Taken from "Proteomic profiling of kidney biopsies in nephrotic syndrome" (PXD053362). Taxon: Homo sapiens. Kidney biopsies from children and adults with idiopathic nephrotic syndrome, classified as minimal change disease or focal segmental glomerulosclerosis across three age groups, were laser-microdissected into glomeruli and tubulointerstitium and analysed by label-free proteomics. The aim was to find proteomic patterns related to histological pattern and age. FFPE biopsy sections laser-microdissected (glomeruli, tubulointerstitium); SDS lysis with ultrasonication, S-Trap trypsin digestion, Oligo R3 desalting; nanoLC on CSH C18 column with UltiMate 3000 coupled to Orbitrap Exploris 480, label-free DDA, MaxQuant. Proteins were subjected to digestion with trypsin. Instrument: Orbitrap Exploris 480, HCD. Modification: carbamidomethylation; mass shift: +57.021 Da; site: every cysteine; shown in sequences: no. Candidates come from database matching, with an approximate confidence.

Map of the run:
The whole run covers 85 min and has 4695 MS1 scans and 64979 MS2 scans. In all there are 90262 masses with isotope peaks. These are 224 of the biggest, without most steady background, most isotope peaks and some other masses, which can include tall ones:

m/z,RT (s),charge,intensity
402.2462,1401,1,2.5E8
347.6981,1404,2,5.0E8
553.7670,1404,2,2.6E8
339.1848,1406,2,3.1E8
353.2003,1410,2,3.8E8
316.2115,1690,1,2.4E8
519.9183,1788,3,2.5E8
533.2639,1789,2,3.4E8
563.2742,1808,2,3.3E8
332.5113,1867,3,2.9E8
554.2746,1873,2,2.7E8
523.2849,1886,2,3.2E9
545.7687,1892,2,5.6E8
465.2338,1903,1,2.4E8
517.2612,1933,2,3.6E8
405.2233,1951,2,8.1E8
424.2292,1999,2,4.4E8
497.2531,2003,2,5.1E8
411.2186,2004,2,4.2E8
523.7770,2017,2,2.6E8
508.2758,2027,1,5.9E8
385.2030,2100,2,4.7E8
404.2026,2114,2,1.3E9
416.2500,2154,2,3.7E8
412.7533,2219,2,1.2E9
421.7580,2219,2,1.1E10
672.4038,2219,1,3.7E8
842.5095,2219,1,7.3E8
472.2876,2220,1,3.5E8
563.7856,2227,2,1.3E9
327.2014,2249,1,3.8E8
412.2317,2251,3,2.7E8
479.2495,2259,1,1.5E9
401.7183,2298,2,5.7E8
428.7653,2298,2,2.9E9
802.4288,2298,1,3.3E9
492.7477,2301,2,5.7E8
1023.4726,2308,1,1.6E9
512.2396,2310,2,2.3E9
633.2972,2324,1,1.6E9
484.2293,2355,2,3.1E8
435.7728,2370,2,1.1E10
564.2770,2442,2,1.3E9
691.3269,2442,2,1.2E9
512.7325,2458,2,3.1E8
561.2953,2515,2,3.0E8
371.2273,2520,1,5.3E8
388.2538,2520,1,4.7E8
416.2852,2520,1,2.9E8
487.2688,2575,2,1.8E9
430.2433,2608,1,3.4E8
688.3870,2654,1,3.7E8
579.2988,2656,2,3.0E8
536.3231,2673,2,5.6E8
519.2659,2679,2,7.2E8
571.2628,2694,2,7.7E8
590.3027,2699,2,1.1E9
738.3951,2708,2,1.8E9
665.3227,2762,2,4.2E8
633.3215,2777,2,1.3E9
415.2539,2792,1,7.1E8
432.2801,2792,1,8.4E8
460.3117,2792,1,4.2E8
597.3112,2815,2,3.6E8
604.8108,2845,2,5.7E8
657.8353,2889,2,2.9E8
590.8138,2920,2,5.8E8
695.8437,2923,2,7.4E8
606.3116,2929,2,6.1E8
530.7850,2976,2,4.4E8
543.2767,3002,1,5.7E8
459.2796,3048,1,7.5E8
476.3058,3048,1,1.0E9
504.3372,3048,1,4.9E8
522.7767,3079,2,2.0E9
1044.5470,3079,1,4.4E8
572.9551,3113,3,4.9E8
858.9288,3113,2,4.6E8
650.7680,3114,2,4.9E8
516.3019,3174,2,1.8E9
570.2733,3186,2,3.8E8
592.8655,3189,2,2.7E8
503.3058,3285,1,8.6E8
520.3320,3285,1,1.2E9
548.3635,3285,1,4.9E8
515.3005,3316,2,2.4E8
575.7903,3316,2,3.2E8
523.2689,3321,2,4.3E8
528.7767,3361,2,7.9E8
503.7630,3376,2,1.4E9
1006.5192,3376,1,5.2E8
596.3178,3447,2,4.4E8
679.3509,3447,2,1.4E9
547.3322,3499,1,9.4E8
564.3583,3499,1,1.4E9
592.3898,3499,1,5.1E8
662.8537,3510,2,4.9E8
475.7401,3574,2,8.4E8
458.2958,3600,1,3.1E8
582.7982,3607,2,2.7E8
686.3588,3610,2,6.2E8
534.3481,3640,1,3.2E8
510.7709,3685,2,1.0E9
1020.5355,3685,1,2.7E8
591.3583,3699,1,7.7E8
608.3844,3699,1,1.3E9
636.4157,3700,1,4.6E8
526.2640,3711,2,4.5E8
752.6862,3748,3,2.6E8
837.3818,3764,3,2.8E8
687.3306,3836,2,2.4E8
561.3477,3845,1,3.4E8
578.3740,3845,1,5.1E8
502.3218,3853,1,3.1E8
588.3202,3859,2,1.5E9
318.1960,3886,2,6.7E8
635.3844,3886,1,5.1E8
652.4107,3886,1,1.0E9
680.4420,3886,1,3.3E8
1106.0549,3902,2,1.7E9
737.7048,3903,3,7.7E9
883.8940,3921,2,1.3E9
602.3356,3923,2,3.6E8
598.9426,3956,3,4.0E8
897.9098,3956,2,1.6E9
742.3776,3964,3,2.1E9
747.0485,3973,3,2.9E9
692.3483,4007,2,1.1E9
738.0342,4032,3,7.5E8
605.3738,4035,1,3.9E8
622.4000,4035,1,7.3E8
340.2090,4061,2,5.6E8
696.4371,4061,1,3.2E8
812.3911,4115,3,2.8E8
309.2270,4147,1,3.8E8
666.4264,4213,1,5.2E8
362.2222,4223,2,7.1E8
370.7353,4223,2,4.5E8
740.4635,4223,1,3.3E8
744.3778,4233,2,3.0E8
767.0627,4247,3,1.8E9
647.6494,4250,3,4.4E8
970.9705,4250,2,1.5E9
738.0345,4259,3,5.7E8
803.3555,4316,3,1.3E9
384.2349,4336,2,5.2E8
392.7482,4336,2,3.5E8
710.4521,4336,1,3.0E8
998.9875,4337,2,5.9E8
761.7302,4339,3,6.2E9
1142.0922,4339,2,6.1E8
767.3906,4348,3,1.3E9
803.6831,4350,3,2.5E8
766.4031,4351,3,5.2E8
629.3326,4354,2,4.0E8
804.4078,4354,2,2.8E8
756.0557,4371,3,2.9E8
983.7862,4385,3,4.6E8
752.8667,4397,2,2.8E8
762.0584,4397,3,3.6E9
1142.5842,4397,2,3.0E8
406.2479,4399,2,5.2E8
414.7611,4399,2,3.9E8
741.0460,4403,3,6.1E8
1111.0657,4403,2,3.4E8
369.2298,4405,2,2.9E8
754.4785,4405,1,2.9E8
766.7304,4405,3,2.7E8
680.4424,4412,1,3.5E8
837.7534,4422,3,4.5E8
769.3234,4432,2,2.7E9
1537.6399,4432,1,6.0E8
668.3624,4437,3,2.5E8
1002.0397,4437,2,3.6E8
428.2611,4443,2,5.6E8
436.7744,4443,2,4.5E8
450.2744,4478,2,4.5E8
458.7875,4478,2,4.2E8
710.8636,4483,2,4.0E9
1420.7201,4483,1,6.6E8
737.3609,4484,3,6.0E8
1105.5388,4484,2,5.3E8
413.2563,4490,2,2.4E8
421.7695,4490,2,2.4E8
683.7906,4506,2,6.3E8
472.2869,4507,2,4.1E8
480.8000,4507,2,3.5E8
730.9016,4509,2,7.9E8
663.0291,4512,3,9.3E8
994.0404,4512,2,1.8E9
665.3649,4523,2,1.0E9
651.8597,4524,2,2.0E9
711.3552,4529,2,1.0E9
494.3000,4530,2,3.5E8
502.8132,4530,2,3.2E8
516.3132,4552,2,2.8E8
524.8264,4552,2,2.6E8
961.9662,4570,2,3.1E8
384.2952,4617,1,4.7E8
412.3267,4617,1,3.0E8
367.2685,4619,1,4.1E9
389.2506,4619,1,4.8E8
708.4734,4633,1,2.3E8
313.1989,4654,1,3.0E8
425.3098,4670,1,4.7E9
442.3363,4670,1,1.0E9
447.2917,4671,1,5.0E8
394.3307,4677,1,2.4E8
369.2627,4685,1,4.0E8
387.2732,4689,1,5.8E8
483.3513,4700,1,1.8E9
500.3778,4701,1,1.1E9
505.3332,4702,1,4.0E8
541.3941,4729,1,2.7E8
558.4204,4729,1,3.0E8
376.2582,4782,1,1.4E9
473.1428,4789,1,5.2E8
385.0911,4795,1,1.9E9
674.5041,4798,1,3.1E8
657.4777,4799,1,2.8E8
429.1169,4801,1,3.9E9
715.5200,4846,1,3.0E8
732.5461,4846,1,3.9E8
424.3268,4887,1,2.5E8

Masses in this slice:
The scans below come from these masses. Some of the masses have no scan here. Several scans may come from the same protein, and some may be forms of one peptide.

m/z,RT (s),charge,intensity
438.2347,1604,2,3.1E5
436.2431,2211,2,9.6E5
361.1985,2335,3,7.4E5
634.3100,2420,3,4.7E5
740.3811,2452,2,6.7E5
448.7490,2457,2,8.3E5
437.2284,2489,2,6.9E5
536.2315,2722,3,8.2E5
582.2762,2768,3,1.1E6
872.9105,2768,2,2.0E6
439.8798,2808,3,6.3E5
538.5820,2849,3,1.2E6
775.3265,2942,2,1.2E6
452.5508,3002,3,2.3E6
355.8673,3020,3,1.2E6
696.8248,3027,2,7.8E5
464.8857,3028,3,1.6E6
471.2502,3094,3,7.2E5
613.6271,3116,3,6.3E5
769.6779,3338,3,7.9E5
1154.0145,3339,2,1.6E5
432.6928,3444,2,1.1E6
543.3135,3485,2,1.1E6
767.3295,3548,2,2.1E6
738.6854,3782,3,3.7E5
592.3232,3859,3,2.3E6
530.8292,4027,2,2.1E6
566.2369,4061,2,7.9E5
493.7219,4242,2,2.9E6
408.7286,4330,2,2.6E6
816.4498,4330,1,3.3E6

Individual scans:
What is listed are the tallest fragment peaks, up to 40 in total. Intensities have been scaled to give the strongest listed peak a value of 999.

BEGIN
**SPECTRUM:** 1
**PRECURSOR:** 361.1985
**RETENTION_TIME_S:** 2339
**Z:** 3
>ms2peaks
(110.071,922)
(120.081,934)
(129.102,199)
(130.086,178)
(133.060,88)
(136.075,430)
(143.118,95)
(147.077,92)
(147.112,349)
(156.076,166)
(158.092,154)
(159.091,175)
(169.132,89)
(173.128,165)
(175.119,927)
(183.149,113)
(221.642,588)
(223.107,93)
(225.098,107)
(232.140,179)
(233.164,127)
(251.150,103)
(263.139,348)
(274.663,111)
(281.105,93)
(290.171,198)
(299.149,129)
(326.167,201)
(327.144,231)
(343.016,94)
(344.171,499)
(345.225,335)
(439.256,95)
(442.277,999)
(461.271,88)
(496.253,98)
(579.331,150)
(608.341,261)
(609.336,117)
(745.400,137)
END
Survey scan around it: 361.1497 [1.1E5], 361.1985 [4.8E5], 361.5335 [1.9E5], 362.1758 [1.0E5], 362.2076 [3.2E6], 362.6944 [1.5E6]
Hits: {"M(+15.99)ELLHPLGR": "99%"}
From: Methylmalonyl-CoA epimerase, mitochondrial (MCEE, Q96PE7)
Peak annotations: H immonium at 110.071, y1-NH3 at 158.092, y1 at 175.119, y4++ at 221.642, y2 at 232.140, internal LH at 251.150, y5++ at 290.171, y3 at 345.225, b4-CH4SO at 439.256, y4 at 442.277, y5 at 579.331

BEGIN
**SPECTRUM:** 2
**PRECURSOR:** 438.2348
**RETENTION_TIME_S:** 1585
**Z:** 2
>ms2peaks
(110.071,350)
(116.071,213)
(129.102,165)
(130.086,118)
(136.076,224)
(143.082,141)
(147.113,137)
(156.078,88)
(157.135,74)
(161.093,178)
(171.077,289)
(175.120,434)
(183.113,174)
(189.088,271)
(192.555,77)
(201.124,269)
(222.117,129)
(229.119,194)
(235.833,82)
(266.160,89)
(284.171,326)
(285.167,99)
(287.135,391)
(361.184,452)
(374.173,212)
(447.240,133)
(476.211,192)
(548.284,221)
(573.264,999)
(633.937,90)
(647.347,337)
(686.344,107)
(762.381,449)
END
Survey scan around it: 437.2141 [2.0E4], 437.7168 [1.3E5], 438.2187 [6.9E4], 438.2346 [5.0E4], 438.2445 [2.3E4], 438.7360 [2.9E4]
Hits: {"LDVTYHK": "99%"}
From: Maltase-glucoamylase (MGAM, O43451)
Peak annotations: H immonium at 110.071, y1-H2O at 129.102, y1-NH3 at 130.086, Y immonium at 136.076, y1 at 147.113, a2 at 201.124, b2 at 229.119, y2-H2O at 266.160, y2 at 284.171, y3 at 447.240, y4 at 548.284, y5 at 647.347, y6 at 762.381

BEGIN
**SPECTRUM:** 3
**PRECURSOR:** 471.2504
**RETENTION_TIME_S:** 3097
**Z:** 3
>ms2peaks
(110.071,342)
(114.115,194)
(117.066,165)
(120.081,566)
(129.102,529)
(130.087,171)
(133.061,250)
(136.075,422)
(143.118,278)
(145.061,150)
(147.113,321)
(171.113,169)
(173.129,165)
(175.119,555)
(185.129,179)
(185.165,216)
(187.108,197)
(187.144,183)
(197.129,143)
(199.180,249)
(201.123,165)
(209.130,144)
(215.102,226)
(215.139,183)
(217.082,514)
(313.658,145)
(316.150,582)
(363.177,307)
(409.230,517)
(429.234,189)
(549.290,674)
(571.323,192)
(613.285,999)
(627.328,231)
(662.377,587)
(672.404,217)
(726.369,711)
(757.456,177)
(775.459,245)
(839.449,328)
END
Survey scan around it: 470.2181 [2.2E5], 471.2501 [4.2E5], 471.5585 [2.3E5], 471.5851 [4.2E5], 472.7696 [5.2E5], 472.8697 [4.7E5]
Hits: {"SGITDVIIGM(+15.99)PHR": "99%"}
From: 2-oxoadipate dehydrogenase complex component E1 (DHTKD1, Q96HY7)
Peak annotations: H immonium at 110.071, a2 at 117.066, b2 at 145.061, y1 at 175.119, internal TDV at 316.150, y3 at 409.230, internal ITDV at 429.234, y5-CH4SO at 549.290, y5 at 613.285, y6 at 726.369, y7-CH4SO at 775.459, y7 at 839.449

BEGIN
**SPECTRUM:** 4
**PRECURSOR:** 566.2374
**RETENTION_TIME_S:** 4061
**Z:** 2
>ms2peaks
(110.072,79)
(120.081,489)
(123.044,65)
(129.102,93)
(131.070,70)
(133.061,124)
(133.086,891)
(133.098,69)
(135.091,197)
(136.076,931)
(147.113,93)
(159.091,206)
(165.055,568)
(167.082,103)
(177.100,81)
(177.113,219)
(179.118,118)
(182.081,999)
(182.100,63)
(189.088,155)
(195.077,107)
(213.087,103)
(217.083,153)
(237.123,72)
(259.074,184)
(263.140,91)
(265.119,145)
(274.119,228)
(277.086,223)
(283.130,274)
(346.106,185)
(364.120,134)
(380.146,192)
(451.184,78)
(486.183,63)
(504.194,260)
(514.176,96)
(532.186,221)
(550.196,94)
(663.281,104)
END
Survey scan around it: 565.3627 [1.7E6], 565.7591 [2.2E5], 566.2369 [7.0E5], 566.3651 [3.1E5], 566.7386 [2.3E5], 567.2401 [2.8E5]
Hits: {"EM(+15.99)SWIADTY": "99%"}
From: Glutamate dehydrogenase 1, mitochondrial (GLUD1, P00367) (or a close relative)
Peak annotations: Y immonium at 136.076, W immonium at 159.091, y1 at 182.081, internal DT-CO at 189.088, b2-CH4SO at 213.087, internal DT at 217.083, b2-H2O at 259.074, y2-H2O at 265.119, internal SW at 274.119, b2 at 277.086, y2 at 283.130, b3-H2O at 346.106, b3 at 364.120, y3-H2O at 380.146, y4-H2O at 451.184, b4-H2O at 532.186, b4 at 550.196, b5 at 663.281

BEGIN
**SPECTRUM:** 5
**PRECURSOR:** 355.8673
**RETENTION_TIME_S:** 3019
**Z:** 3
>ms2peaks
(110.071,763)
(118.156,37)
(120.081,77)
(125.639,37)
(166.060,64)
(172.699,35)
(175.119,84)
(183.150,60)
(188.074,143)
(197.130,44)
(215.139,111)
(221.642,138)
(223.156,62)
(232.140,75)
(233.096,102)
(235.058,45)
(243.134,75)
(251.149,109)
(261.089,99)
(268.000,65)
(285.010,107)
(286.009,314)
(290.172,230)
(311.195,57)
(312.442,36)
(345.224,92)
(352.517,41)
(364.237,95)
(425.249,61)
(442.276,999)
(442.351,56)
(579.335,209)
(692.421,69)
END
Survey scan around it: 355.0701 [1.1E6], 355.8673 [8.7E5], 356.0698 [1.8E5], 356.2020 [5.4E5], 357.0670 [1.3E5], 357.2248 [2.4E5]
Against scan 1, this peptide measures about 15.99 Da lighter. Recurring here: that scan's y1, y2, y3, y4, y4++, y5 and y5++.
Hits: {"MELLHPLGR": "99%"}
From: Methylmalonyl-CoA epimerase, mitochondrial (MCEE, Q96PE7)
Peak annotations: H immonium at 110.071, y1 at 175.119, internal EL-CO at 215.139, y4++ at 221.642, internal LH-CO at 223.156, y2 at 232.140, a2 at 233.096, internal EL at 243.134, internal LH at 251.149, b2 at 261.089, y5++ at 290.172, y3 at 345.224, internal LLH at 364.237, y4-NH3 at 425.249, y4 at 442.276, y5 at 579.335, y6 at 692.421

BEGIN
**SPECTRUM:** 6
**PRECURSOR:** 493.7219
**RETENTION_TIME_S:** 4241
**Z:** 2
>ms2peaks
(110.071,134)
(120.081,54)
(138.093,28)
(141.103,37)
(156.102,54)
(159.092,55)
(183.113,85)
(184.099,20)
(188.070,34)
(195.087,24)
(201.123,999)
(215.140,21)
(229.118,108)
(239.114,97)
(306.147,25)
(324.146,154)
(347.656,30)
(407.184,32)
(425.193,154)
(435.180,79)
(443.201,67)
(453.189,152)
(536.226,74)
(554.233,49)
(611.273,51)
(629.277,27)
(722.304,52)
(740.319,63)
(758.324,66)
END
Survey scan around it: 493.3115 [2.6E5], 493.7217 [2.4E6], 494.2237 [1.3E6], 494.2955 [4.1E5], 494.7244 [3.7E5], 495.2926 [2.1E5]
Hits: {"DLEWHTW": "95%"}
From: Maltase-glucoamylase (MGAM, O43451)
Peak annotations: H immonium at 110.071, W immonium at 159.092, a2 at 201.123, b2 at 229.118, internal HT at 239.114, y2 at 306.147, internal WH at 324.146, y3-H2O at 425.193, internal EWH-H2O at 435.180, y3 at 443.201, internal EWH at 453.189, internal EWHT at 554.233, y4-H2O at 611.273, y4 at 629.277, y5-H2O at 740.319, y5 at 758.324

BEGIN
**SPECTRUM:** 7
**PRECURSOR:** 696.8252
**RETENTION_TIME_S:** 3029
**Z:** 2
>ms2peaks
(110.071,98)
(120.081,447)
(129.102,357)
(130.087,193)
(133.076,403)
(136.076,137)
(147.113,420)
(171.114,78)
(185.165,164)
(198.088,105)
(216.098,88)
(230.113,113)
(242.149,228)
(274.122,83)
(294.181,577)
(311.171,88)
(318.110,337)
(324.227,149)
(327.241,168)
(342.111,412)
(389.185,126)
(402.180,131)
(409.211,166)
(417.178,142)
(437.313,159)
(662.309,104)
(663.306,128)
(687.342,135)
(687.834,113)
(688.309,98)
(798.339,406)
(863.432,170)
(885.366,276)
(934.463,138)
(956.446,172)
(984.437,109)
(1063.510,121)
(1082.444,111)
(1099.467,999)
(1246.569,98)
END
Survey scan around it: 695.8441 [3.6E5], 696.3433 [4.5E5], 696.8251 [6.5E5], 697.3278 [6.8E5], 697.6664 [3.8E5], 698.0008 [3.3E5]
Hits: {"RDFTYDSVDFK": "99%"}
From: Maltase-glucoamylase (MGAM, O43451)
Peak annotations: F immonium at 120.081, y1-H2O at 129.102, y1-NH3 at 130.087, Y immonium at 136.076, y1 at 147.113, y2 at 294.181, b3-NH3 at 402.180, y3 at 409.211, parent-NH3++ at 688.309, b6 at 798.339, b7 at 885.366, y8-H2O at 956.446, b8 at 984.437, b9-NH3 at 1082.444, b9 at 1099.467

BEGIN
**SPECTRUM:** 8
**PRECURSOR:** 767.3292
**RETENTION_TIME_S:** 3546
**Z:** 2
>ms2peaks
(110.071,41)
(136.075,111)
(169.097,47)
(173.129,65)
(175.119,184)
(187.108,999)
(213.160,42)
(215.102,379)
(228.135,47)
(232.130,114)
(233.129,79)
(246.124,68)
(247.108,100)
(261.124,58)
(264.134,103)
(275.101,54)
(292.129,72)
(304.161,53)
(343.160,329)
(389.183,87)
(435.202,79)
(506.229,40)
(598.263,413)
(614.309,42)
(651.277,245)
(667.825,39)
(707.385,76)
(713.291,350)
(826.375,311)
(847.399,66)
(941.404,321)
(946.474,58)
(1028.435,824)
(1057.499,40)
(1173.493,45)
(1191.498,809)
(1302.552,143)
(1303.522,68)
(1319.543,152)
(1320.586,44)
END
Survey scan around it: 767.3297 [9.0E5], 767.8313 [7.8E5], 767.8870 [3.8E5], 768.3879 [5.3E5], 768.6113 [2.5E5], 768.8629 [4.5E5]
Hits: {"DVQYSDIDYMER": "99%"}
From: Maltase-glucoamylase (MGAM, O43451)
Peak annotations: Y immonium at 136.075, y1 at 175.119, a2 at 187.108, b2 at 215.102, internal VQ at 228.135, internal QY-CO at 264.134, internal QY at 292.129, y2 at 304.161, b3 at 343.160, y3 at 435.202, b4 at 506.229, y4 at 598.263, y10-H2O++ at 651.277, y5 at 713.291, y6 at 826.375, y7 at 941.404, y8 at 1028.435, y9-H2O at 1173.493, y9 at 1191.498

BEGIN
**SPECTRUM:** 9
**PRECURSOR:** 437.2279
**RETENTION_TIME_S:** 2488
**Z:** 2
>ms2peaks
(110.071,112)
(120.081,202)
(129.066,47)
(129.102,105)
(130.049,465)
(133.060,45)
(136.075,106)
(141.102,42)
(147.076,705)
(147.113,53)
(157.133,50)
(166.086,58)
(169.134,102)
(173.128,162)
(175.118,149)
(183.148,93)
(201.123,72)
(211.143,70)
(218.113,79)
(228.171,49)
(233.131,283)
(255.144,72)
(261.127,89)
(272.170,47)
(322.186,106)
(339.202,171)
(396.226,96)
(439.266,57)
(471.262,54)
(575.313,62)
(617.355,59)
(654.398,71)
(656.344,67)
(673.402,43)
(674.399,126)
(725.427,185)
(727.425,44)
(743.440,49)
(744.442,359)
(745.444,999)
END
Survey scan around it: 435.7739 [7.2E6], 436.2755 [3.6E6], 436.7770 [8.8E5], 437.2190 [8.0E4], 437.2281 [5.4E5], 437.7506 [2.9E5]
Hits: {"M(+15.99)LPLQGAQ": "90%", "MLP(+15.99)LQGAQ": "5%"}
From: Glycine N-acyltransferase (GLYAT, Q6IB77)
Peak annotations under the best match: y1-H2O at 129.066, y1-NH3 at 130.049, y1 at 147.076, y2 at 218.113, a2 at 233.131, b2 at 261.127, internal PLQ at 339.202, internal PLQG at 396.226, b4 at 471.262, b6 at 656.344

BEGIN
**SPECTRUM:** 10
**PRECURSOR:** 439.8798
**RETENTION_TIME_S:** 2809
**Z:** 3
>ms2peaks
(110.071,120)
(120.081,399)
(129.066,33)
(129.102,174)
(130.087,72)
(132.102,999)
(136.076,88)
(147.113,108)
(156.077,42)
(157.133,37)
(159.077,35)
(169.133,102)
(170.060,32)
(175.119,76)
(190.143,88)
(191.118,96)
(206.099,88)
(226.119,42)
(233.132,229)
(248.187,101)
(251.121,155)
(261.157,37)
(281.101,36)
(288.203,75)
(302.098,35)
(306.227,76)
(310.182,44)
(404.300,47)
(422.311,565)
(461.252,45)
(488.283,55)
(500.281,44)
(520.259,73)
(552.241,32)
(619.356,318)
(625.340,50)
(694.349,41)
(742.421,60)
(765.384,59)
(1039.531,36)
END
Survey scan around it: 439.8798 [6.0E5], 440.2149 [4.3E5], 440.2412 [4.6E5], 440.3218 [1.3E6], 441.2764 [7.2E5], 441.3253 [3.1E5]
Hits: {"MFADDLHNLNK": "99%"}
From: Large ribosomal subunit protein mL51 (MRPL51, Q4U2R6)
Peak annotations: H immonium at 110.071, F immonium at 120.081, y1-H2O at 129.102, y1-NH3 at 130.087, y1 at 147.113, a2 at 251.121, y2 at 261.157, internal ADD at 302.098, y4 at 488.283, y9++ at 520.259, y5 at 625.340, y9 at 1039.531

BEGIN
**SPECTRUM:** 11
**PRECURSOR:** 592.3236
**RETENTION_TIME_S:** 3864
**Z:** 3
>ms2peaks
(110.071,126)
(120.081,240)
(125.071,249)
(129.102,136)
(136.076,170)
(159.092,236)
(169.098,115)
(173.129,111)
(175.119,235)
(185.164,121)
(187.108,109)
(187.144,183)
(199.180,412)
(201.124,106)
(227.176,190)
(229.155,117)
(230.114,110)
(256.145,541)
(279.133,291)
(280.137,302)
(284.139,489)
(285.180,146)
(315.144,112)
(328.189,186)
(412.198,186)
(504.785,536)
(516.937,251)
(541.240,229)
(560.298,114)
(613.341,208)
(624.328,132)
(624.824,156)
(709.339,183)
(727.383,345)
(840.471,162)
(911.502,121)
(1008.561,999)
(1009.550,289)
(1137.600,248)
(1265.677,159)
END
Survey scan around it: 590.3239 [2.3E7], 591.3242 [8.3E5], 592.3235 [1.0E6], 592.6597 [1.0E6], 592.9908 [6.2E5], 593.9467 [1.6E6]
Hits: {"ILPWQEPALNTHLSR": "99%"}
From: Maltase-glucoamylase (MGAM, O43451)
Peak annotations: H immonium at 110.071, W immonium at 159.092, internal PA at 169.098, internal LS-CO at 173.129, y1 at 175.119, a2 at 199.180, internal LS at 201.124, b2 at 227.176, internal PW-CO at 256.145, internal PW at 284.139, internal WQ at 315.144, internal PWQ at 412.198, y9++ at 504.785, y13+++ at 516.937, internal PWQE at 541.240, y10-H2O++ at 560.298, y5 at 613.341, y11-H2O++ at 624.328, y11-NH3++ at 624.824, y6 at 727.383, y7 at 840.471, y8 at 911.502, y9 at 1008.561, y10 at 1137.600, y11 at 1265.677

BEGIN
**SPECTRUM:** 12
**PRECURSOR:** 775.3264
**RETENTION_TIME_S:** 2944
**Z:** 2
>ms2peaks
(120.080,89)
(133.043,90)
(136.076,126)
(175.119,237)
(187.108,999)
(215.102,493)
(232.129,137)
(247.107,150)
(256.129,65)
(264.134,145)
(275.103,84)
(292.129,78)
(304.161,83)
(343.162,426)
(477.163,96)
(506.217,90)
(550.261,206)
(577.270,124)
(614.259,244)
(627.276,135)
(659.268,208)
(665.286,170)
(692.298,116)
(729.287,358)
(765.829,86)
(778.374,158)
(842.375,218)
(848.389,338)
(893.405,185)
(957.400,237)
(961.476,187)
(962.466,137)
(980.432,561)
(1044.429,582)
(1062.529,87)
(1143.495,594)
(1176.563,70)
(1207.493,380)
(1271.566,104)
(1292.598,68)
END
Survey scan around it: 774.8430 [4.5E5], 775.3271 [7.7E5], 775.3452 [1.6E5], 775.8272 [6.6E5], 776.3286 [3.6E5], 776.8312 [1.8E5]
Compared with scan 8, the neutral mass is about 15.99 Da heavier. Shared peaks include scan 8's b2, b3, y1 and y2. Moved by the same mass: scan 8's y4 to 614.259, y5 to 729.287, y6 to 842.375, y7 to 957.400, y8 to 1044.429.
Hits: {"DVQYSDIDYM(+15.99)ER": "99%"}
From: Maltase-glucoamylase (MGAM, O43451)
Peak annotations: Y immonium at 136.076, y1 at 175.119, a2 at 187.108, b2 at 215.102, internal QY-CO at 264.134, internal QY at 292.129, y2 at 304.161, b3 at 343.162, y4-CH4SO at 550.261, y4 at 614.259, y10-H2O++ at 659.268, y5-CH4SO at 665.286, y5 at 729.287, y6-CH4SO at 778.374, y6 at 842.375, y7-CH4SO at 893.405, y7 at 957.400, y8-CH4SO at 980.432, y8 at 1044.429, y9-CH4SO at 1143.495, y9 at 1207.493

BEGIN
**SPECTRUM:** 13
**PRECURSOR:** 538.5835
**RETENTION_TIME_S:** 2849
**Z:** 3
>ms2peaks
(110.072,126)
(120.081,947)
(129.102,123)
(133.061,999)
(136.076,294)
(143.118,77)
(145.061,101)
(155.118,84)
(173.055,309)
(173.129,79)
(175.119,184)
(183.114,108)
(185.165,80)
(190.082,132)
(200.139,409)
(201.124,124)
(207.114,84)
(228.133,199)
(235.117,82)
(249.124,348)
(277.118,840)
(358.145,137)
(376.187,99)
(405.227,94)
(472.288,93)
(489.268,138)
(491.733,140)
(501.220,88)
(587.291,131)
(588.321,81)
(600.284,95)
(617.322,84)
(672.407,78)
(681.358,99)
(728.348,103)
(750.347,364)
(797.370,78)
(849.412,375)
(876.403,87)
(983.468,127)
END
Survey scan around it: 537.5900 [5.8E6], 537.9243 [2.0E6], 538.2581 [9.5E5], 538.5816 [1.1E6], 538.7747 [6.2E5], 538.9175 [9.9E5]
Hits: {"FEVPHEHVQSFSGN": "55%"}
From: Maltase-glucoamylase (MGAM, O43451), if the peptide is right
Peak annotations: H immonium at 110.072, F immonium at 120.081, y1 at 133.061, internal SG at 145.061, y2-NH3 at 173.055, y2 at 190.082, internal VQ-CO at 200.139, internal VQ at 228.133, internal PH at 235.117, a2 at 249.124, b2 at 277.118, b3 at 376.187, internal PHEH at 501.220, internal PHEHVQ at 728.348, b7 at 876.403

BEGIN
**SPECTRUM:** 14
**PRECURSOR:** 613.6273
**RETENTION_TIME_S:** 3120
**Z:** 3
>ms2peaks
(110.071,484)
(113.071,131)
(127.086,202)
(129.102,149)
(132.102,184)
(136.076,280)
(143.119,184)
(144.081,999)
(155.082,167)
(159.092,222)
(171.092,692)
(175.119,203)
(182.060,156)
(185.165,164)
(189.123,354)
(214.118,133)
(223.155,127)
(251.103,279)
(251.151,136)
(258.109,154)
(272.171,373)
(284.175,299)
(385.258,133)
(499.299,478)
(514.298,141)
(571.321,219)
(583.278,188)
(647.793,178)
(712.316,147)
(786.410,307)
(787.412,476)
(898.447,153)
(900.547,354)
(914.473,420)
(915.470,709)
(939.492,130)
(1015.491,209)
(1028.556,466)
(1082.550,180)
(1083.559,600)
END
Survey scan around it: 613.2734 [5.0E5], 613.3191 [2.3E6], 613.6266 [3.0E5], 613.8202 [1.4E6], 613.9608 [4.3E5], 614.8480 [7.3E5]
Hits: {"HIDSAHLYNNEEQVGL": "85%"}
From: Aldo-keto reductase family 1 member C3 (AKR1C3, P42330) (or a close relative)
Peak annotations: H immonium at 110.071, y1 at 132.102, Y immonium at 136.076, y2 at 189.123, a2 at 223.155, b2 at 251.151, b10++ at 583.278, b11++ at 647.793, b12++ at 712.316

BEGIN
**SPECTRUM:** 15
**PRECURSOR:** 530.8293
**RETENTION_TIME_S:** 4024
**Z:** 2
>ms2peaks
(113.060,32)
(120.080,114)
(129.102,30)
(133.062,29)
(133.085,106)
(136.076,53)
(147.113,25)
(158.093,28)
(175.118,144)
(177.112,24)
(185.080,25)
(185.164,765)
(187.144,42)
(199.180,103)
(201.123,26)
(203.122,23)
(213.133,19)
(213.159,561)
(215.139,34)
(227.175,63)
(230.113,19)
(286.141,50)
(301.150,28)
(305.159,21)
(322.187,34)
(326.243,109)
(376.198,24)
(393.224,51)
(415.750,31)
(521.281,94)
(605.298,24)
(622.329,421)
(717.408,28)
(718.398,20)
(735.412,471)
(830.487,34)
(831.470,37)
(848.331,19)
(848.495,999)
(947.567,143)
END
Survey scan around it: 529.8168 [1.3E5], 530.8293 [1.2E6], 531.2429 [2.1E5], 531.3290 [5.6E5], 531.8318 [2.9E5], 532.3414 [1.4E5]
Hits: {"IVLLTQAFR": "99%"}
From: Glutaminase kidney isoform, mitochondrial (GLS, O94925) (or a close relative)
Peak annotations: F immonium at 120.080, y1-NH3 at 158.093, y1 at 175.118, a2 at 185.164, internal LT-CO at 187.144, internal LL-CO at 199.180, b2 at 213.159, internal LT at 215.139, internal LL at 227.175, internal TQ at 230.113, internal TQA at 301.150, y2-NH3 at 305.159, y2 at 322.187, b3 at 326.243, y3-NH3 at 376.198, y3 at 393.224, y7-H2O++ at 415.750, y4 at 521.281, y5-NH3 at 605.298, y5 at 622.329, y6-H2O at 717.408, y6 at 735.412, y7-H2O at 830.487, y7-NH3 at 831.470, y7 at 848.495, y8 at 947.567

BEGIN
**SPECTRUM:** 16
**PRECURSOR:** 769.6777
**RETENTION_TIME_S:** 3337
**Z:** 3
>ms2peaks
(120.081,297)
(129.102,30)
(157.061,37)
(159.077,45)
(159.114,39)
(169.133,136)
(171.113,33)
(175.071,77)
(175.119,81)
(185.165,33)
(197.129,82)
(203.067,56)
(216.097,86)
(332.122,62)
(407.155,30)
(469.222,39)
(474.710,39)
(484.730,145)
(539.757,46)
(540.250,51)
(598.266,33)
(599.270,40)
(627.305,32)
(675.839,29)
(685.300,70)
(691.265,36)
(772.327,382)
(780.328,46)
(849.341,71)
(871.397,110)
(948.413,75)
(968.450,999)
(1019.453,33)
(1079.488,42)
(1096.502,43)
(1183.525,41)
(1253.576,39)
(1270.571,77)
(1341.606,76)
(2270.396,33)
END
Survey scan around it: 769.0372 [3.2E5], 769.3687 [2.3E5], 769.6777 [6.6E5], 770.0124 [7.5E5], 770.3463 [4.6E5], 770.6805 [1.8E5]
Hits: {"DSFGSSQASVASSQPVSSEMYR": "99%"}
From: Disabled homolog 2 (DAB2, P98082)
Peak annotations: F immonium at 120.081, internal AS at 159.077, internal PV-CO at 169.133, internal VA at 171.113, a2 at 175.071, y1 at 175.119, internal PV at 197.129, b2 at 203.067, internal SQ at 216.097, b3-H2O at 332.122, b4 at 407.155, y3 at 469.222, y8++ at 484.730, y9-H2O++ at 539.757, y9-NH3++ at 540.250, y4 at 598.266, y5 at 685.300, b7-H2O at 691.265, y6 at 772.327, b9-H2O at 849.341, y7 at 871.397, b10-H2O at 948.413, y8 at 968.450, b11-H2O at 1019.453, y9-NH3 at 1079.488, y9 at 1096.502, y10 at 1183.525, y11 at 1270.571, y12 at 1341.606

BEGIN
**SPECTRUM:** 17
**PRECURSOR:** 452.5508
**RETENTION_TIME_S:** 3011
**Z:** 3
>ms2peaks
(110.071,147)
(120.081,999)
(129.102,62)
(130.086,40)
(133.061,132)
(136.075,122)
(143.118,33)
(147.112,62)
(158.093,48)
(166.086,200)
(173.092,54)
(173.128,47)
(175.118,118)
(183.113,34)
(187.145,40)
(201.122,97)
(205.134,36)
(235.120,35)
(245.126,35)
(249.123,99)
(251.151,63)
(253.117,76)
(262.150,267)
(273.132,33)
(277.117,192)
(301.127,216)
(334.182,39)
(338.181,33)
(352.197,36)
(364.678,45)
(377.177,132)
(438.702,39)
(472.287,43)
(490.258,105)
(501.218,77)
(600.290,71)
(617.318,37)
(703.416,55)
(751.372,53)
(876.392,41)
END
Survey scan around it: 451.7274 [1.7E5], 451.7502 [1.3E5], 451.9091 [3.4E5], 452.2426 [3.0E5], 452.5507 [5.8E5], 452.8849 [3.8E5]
Hits: {"FEVPHEHVQSF": "65%"}
From: Maltase-glucoamylase (MGAM, O43451), if the peptide is right
Peak annotations: H immonium at 110.071, F immonium at 120.081, y1 at 166.086, internal PH at 235.120, a2 at 249.123, y2 at 253.117, b2 at 277.117, b7++ at 438.702, internal PHEH at 501.218, internal PHEHV at 600.290, b7 at 876.392

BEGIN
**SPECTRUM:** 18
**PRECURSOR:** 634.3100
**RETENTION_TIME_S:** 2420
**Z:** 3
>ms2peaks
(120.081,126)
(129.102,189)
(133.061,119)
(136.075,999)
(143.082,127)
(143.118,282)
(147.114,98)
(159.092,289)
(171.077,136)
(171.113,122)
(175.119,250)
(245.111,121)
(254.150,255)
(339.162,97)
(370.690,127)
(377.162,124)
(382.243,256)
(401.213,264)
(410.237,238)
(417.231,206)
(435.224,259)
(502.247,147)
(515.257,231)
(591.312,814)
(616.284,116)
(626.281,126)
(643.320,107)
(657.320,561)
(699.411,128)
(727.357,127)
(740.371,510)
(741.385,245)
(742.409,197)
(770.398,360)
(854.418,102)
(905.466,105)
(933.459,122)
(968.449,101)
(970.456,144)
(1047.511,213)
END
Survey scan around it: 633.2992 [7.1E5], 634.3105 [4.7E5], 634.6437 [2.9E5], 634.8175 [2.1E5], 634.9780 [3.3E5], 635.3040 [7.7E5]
Hits: {"REIEELYNNPQNPER": "99%"}
From: Maltase-glucoamylase (MGAM, O43451)
Peak annotations: Y immonium at 136.075, y1 at 175.119, y6++ at 370.690, y3 at 401.213, y4 at 515.257, y5-NH3 at 626.281, y5 at 643.320, b5 at 657.320, y6 at 740.371, a6 at 742.409, b6 at 770.398, y7 at 854.418, b7 at 933.459, y8 at 968.449, b8 at 1047.511

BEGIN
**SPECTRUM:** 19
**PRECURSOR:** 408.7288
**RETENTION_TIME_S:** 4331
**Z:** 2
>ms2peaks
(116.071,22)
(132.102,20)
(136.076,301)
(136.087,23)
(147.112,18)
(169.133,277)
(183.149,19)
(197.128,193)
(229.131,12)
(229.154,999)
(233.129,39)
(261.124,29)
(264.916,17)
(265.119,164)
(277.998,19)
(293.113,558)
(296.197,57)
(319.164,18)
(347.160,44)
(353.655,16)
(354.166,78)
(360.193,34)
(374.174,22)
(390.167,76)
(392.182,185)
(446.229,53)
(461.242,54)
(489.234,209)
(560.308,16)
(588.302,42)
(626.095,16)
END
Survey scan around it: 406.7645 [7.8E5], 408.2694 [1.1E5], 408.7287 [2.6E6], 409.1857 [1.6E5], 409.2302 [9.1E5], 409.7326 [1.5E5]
Hits: {"YEVPVPL": "95%"}
From: Maltase-glucoamylase (MGAM, O43451) (or a close relative)
Peak annotations: y1 at 132.102, Y immonium at 136.076, internal VP-CO at 169.133, internal VP at 197.128, y2 at 229.154, a2 at 265.119, b2 at 293.113, internal VPV at 296.197, b3-H2O at 374.174, b3 at 392.182, a4 at 461.242, b4 at 489.234, a5 at 560.308, b5 at 588.302

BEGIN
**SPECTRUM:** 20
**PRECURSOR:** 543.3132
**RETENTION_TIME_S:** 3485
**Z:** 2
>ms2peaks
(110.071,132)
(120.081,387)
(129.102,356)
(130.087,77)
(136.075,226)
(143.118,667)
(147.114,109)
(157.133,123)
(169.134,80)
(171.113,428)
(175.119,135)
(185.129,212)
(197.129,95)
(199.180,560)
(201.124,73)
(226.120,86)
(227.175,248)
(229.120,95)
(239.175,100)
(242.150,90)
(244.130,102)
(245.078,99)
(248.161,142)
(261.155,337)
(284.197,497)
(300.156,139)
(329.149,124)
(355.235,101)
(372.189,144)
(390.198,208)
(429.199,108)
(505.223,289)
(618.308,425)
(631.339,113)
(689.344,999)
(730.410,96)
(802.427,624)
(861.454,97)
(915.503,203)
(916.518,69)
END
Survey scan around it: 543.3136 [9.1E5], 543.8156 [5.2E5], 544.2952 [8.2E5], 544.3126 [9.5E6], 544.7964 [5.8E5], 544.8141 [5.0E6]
Hits: {"GLIIALDENK": "99%"}
From: Maltase-glucoamylase (MGAM, O43451)
Peak annotations: y1-H2O at 129.102, y1-NH3 at 130.087, a2 at 143.118, y1 at 147.114, internal IA-CO at 157.133, b2 at 171.113, internal IA at 185.129, internal LI-CO at 199.180, internal LD-CO at 201.124, internal LI at 227.175, internal LD at 229.120, y2-NH3 at 244.130, internal DE at 245.078, y2 at 261.155, b3 at 284.197, internal ALD at 300.156, y3-H2O at 372.189, y3 at 390.198, internal ALDE at 429.199, y4 at 505.223, y5 at 618.308, y6 at 689.344, y7 at 802.427, y8 at 915.503

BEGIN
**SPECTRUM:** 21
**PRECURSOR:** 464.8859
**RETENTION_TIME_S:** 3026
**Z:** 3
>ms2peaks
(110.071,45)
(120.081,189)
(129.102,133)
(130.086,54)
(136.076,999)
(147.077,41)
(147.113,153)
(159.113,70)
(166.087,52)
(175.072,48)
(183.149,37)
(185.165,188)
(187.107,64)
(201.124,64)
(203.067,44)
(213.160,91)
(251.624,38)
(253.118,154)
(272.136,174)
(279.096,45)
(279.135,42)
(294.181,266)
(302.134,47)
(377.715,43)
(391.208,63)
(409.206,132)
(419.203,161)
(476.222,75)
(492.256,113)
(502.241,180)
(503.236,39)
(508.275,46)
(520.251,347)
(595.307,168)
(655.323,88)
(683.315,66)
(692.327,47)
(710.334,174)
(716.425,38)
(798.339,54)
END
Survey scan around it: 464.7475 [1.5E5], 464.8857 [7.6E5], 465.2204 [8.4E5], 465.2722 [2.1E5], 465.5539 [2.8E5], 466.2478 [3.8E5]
Same neutral mass as scan 7, at another charge and at about the same time. Shared peaks include that scan's b6, y1, y2 and y3.
Hits: {"RDFTYDSVDFK": "99%"}
From: Maltase-glucoamylase (MGAM, O43451)
Peak annotations: F immonium at 120.081, y1-H2O at 129.102, y1-NH3 at 130.086, Y immonium at 136.076, y1 at 147.113, internal SV-CO at 159.113, internal DS-CO at 175.072, internal SV at 187.107, internal DS at 203.067, b4-H2O++ at 251.624, b2 at 272.136, internal YD at 279.096, y2 at 294.181, internal DSV at 302.134, a3 at 391.208, y3 at 409.206, b3 at 419.203, a4 at 492.256, b4-H2O at 502.241, y4 at 508.275, b4 at 520.251, y5 at 595.307, a5 at 655.323, b5 at 683.315, y6-H2O at 692.327, y6 at 710.334, b6 at 798.339

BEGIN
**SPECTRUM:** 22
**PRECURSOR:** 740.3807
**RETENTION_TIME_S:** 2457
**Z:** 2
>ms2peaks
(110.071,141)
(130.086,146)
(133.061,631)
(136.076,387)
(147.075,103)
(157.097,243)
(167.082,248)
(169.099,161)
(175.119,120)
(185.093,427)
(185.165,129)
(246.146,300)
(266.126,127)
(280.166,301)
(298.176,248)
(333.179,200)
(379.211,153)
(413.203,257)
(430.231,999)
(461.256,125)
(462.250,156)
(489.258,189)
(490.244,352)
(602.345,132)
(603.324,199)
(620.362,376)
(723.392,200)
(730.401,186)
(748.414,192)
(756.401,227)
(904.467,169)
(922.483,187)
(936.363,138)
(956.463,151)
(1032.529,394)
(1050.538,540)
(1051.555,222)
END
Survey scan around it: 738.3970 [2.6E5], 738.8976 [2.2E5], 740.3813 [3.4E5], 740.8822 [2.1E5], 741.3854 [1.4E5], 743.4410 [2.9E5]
Hits: {"QHLQIQSSQPSLN": "99%"}
From: Glycine N-acyltransferase (GLYAT, Q6IB77)
Peak annotations: H immonium at 110.071, y1 at 133.061, internal PS-CO at 157.097, internal PS-H2O at 167.082, internal PS at 185.093, y2 at 246.146, b2 at 266.126, internal PSL-H2O at 280.166, internal PSL at 298.176, y3 at 333.179, b3 at 379.211, y4-NH3 at 413.203, y4 at 430.231, b4-H2O at 489.258, b4-NH3 at 490.244, b5-H2O at 602.345, b5-NH3 at 603.324, b6-H2O at 730.401, b6 at 748.414, b8-H2O at 904.467, b8 at 922.483, b9-H2O at 1032.529, b9 at 1050.538

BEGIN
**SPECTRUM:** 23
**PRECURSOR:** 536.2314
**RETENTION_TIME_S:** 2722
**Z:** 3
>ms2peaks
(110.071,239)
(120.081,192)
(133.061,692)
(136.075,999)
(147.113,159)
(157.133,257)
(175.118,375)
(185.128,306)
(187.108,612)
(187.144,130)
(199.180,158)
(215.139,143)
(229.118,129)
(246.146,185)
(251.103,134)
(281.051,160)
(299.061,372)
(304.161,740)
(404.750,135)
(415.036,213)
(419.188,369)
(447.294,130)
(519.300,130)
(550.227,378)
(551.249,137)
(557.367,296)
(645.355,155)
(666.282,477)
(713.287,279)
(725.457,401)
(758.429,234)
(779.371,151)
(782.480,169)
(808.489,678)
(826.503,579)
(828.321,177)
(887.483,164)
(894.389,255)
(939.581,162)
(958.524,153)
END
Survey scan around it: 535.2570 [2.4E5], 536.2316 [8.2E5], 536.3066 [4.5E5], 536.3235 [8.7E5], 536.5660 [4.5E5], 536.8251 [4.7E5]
Hits: {"DVQHADIDYMDER": "99%"}
From: Maltase-glucoamylase (MGAM, O43451)
Peak annotations: H immonium at 110.071, Y immonium at 136.075, y1 at 175.118, a2 at 187.108, internal DI at 229.118, y2 at 304.161, y3 at 419.188, y4 at 550.227, b5 at 551.249, b6 at 666.282, y5 at 713.287, b7 at 779.371, y6 at 828.321, b8 at 894.389

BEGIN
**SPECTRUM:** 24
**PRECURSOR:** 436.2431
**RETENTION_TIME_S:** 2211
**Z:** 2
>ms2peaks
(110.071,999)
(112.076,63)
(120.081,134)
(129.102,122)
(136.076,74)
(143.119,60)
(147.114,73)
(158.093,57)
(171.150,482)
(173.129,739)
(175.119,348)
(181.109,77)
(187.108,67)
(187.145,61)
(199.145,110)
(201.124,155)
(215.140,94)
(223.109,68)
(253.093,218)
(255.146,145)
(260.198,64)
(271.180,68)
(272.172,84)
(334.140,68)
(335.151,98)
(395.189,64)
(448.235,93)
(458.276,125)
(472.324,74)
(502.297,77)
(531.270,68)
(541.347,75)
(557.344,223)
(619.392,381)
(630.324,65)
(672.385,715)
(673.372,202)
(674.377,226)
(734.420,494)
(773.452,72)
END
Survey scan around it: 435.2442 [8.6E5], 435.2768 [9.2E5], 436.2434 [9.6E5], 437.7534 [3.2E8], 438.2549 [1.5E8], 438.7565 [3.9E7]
Hits: {"HDFAIIR": "98%"}
From: 2-oxoadipate dehydrogenase complex component E1 (DHTKD1, Q96HY7)
Peak annotations: H immonium at 110.071, F immonium at 120.081, y1-NH3 at 158.093, y1 at 175.119, b2 at 253.093, y2-NH3 at 271.180, internal DFA at 334.140, y4 at 472.324, y5 at 619.392, y6 at 734.420

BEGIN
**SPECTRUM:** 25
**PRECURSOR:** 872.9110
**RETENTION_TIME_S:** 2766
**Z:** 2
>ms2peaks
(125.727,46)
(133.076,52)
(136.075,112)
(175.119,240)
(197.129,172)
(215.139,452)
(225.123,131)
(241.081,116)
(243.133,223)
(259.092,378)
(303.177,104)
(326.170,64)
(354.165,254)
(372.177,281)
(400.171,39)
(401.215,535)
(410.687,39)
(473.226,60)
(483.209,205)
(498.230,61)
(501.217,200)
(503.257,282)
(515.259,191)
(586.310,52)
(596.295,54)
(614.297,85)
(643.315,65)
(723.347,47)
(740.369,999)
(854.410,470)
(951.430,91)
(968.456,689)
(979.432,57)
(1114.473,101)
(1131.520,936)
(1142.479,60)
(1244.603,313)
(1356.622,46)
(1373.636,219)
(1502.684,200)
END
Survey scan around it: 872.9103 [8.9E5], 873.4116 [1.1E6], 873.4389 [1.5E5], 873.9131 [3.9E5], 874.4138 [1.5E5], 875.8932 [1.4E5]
Compared with scan 18, the neutral mass is about 156.10 Da lighter. The peaks in common include that scan's y1, y3, y4, y5, y6, y7 and y8. Moved by the same mass: that scan's b5 to 501.217 (b4 here), b6 to 614.297 (b5 here).
Hits: {"EIEELYNNPQNPER": "99%"}
From: Maltase-glucoamylase (MGAM, O43451)
Peak annotations: Y immonium at 136.075, y1 at 175.119, a2 at 215.139, b2-H2O at 225.123, internal EE-H2O at 241.081, b2 at 243.133, internal EE at 259.092, b3-H2O at 354.165, b3 at 372.177, y3 at 401.215, a4 at 473.226, b4-H2O at 483.209, y4-NH3 at 498.230, b4 at 501.217, y4 at 515.259, a5 at 586.310, b5-H2O at 596.295, b5 at 614.297, y5 at 643.315, y6-NH3 at 723.347, y6 at 740.369, y7 at 854.410, y8-NH3 at 951.430, y8 at 968.456, y9 at 1131.520, y10 at 1244.603, y11-NH3 at 1356.622, y11 at 1373.636, y12 at 1502.684

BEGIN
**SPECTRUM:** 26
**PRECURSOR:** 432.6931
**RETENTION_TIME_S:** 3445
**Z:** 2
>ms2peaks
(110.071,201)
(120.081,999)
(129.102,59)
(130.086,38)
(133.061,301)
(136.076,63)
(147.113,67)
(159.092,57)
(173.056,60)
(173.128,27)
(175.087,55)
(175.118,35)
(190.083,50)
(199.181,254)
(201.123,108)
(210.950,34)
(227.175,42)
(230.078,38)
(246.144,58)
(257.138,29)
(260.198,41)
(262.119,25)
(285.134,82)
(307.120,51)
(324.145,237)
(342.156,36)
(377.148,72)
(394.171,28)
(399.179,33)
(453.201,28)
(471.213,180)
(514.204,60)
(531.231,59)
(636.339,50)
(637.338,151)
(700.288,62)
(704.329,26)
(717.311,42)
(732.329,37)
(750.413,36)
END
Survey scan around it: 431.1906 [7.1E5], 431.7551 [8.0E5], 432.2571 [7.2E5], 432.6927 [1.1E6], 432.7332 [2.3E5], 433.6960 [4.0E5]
Hits: {"FWHFGGN": "98%"}
From: Glycine N-acyltransferase (GLYAT, Q6IB77)
Peak annotations: H immonium at 110.071, F immonium at 120.081, y1 at 133.061, W immonium at 159.092, y2-NH3 at 173.056, y2 at 190.083, y3-NH3 at 230.078, internal HF-CO at 257.138, internal FGG at 262.119, internal HF at 285.134, internal WH at 324.145, internal HFG at 342.156, y4-NH3 at 377.148, y4 at 394.171, internal HFGG at 399.179, b3-H2O at 453.201, b3 at 471.213, y5-NH3 at 514.204, y5 at 531.231, y6-NH3 at 700.288, a6 at 704.329, y6 at 717.311, b6 at 732.329

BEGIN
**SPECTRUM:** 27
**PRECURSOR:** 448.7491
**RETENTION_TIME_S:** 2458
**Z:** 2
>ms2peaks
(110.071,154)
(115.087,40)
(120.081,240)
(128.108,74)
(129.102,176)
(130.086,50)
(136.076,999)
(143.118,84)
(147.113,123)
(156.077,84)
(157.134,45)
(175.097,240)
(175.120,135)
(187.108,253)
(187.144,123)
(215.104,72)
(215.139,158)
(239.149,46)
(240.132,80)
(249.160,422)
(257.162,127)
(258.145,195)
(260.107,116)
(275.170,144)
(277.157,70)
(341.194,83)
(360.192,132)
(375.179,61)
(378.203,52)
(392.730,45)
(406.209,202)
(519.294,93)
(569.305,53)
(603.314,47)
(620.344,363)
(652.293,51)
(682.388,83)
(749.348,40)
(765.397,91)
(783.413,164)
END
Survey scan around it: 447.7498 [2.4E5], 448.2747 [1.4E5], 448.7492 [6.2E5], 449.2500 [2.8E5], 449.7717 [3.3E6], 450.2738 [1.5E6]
Hits: {"LYTLMQK": "99%"}
From: Maltase-glucoamylase (MGAM, O43451)
Peak annotations: y1-H2O at 129.102, y1-NH3 at 130.086, Y immonium at 136.076, y1 at 147.113, internal TL-CO at 187.144, internal TL at 215.139, a2 at 249.160, y2-H2O at 257.162, y2-NH3 at 258.145, internal MQ at 260.107, y2 at 275.170, b2 at 277.157, b3-H2O at 360.192, b3 at 378.203, y3 at 406.209, y4 at 519.294, y5-NH3 at 603.314, y5 at 620.344, y6-H2O at 765.397, y6 at 783.413

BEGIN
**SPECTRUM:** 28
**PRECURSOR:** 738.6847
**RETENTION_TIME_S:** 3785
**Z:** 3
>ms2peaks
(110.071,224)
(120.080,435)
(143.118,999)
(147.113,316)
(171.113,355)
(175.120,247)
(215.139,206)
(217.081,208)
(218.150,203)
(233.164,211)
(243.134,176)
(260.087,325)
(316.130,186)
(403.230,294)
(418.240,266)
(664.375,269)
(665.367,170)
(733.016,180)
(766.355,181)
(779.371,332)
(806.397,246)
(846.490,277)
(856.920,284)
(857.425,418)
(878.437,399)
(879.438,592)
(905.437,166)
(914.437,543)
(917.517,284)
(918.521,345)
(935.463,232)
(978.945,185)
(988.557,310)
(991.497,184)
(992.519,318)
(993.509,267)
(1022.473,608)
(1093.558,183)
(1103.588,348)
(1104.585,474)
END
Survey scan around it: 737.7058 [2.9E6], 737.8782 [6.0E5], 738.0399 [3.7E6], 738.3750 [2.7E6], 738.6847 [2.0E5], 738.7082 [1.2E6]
Hits: {"GLSEDTTEETLK(+14.02)ESFDGSVR": "10%", "GLSEDTTEE(+14.02)TLKESFDGSVR": "10%", "GLSEDTTEETLKE(+14.02)SFDGSVR": "10%", "GLSEDTTE(+14.02)ETLKESFDGSVR": "5%"}
From: Nucleolin (NCL, P19338), if the peptide is right
Peak annotations under the best match: F immonium at 120.080, a2 at 143.118, b2 at 171.113, y1 at 175.120, internal DGS at 260.087, y4 at 418.240, parent-NH3+++ at 733.016, y14++ at 806.397, y15++ at 856.920, y15++ isotope at 857.425, y16-H2O++ at 905.437, y16++ at 914.437, y18++ at 1022.473

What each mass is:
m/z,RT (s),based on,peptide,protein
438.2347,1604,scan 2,LDVTYHK,MGAM
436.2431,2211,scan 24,HDFAIIR,DHTKD1
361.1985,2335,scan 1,M(+15.99)ELLHPLGR,MCEE
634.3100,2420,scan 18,REIEELYNNPQNPER,MGAM
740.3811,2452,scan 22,QHLQIQSSQPSLN,GLYAT
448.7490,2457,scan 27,LYTLMQK,MGAM
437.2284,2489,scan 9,M(+15.99)LPLQGAQ (site uncertain),GLYAT
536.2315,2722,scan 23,DVQHADIDYMDER,MGAM
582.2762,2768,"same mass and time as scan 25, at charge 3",EIEELYNNPQNPER,MGAM
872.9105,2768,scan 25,EIEELYNNPQNPER,MGAM
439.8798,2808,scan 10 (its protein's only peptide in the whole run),MFADDLHNLNK,MRPL51 (rests on one peptide)
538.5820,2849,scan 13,FEVPHEHVQSFSGN (uncertain),"MGAM, if the peptide is right"
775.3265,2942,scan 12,DVQYSDIDYM(+15.99)ER,MGAM
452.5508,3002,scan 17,FEVPHEHVQSF (uncertain),"MGAM, if the peptide is right"
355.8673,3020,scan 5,MELLHPLGR,MCEE
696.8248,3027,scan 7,RDFTYDSVDFK,MGAM
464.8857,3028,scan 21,RDFTYDSVDFK,MGAM
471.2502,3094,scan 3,SGITDVIIGM(+15.99)PHR,DHTKD1
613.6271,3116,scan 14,HIDSAHLYNNEEQVGL,AKR1C3 (or a close relative)
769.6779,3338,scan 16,DSFGSSQASVASSQPVSSEMYR,DAB2
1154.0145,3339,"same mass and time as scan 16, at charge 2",DSFGSSQASVASSQPVSSEMYR,DAB2
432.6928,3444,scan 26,FWHFGGN,GLYAT
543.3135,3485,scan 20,GLIIALDENK,MGAM
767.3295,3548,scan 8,DVQYSDIDYMER,MGAM
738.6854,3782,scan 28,GLSEDTTEETLK(+14.02)ESFDGSVR (only a guess),"NCL, if the peptide is right"
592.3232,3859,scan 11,ILPWQEPALNTHLSR,MGAM
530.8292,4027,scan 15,IVLLTQAFR,GLS (or a close relative)
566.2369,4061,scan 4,EM(+15.99)SWIADTY,GLUD1 (or a close relative)
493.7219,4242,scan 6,DLEWHTW,MGAM
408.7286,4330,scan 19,YEVPVPL,MGAM (or a close relative)
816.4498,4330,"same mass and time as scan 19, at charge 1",YEVPVPL,MGAM (or a close relative)

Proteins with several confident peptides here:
- Scans 2, 6, 7, 8, 11, 12, 18, 19, 20, 21, 23, 25 and 27: 11 peptides of Maltase-glucoamylase (MGAM, O43451). These scans cover residues 408-431, 839-848, 1040-1046, 1062-1068, 1145-1151, 1274-1285, 1396-1410, 1619-1625 and 1716-1730 of its 2753 residues. 1 of the peptides could also come from a close relative. Scans 13 and 17 may belong here too.
- Scans 3 and 24: 2 peptides of 2-oxoadipate dehydrogenase complex component E1 (DHTKD1, Q96HY7). These scans cover residues 212-224 and 828-834 of its 919 residues.
- Scans 9, 22 and 26: 3 peptides of Glycine N-acyltransferase (GLYAT, Q6IB77). These scans cover residues 2-9, 100-112 and 184-190 of its 296 residues.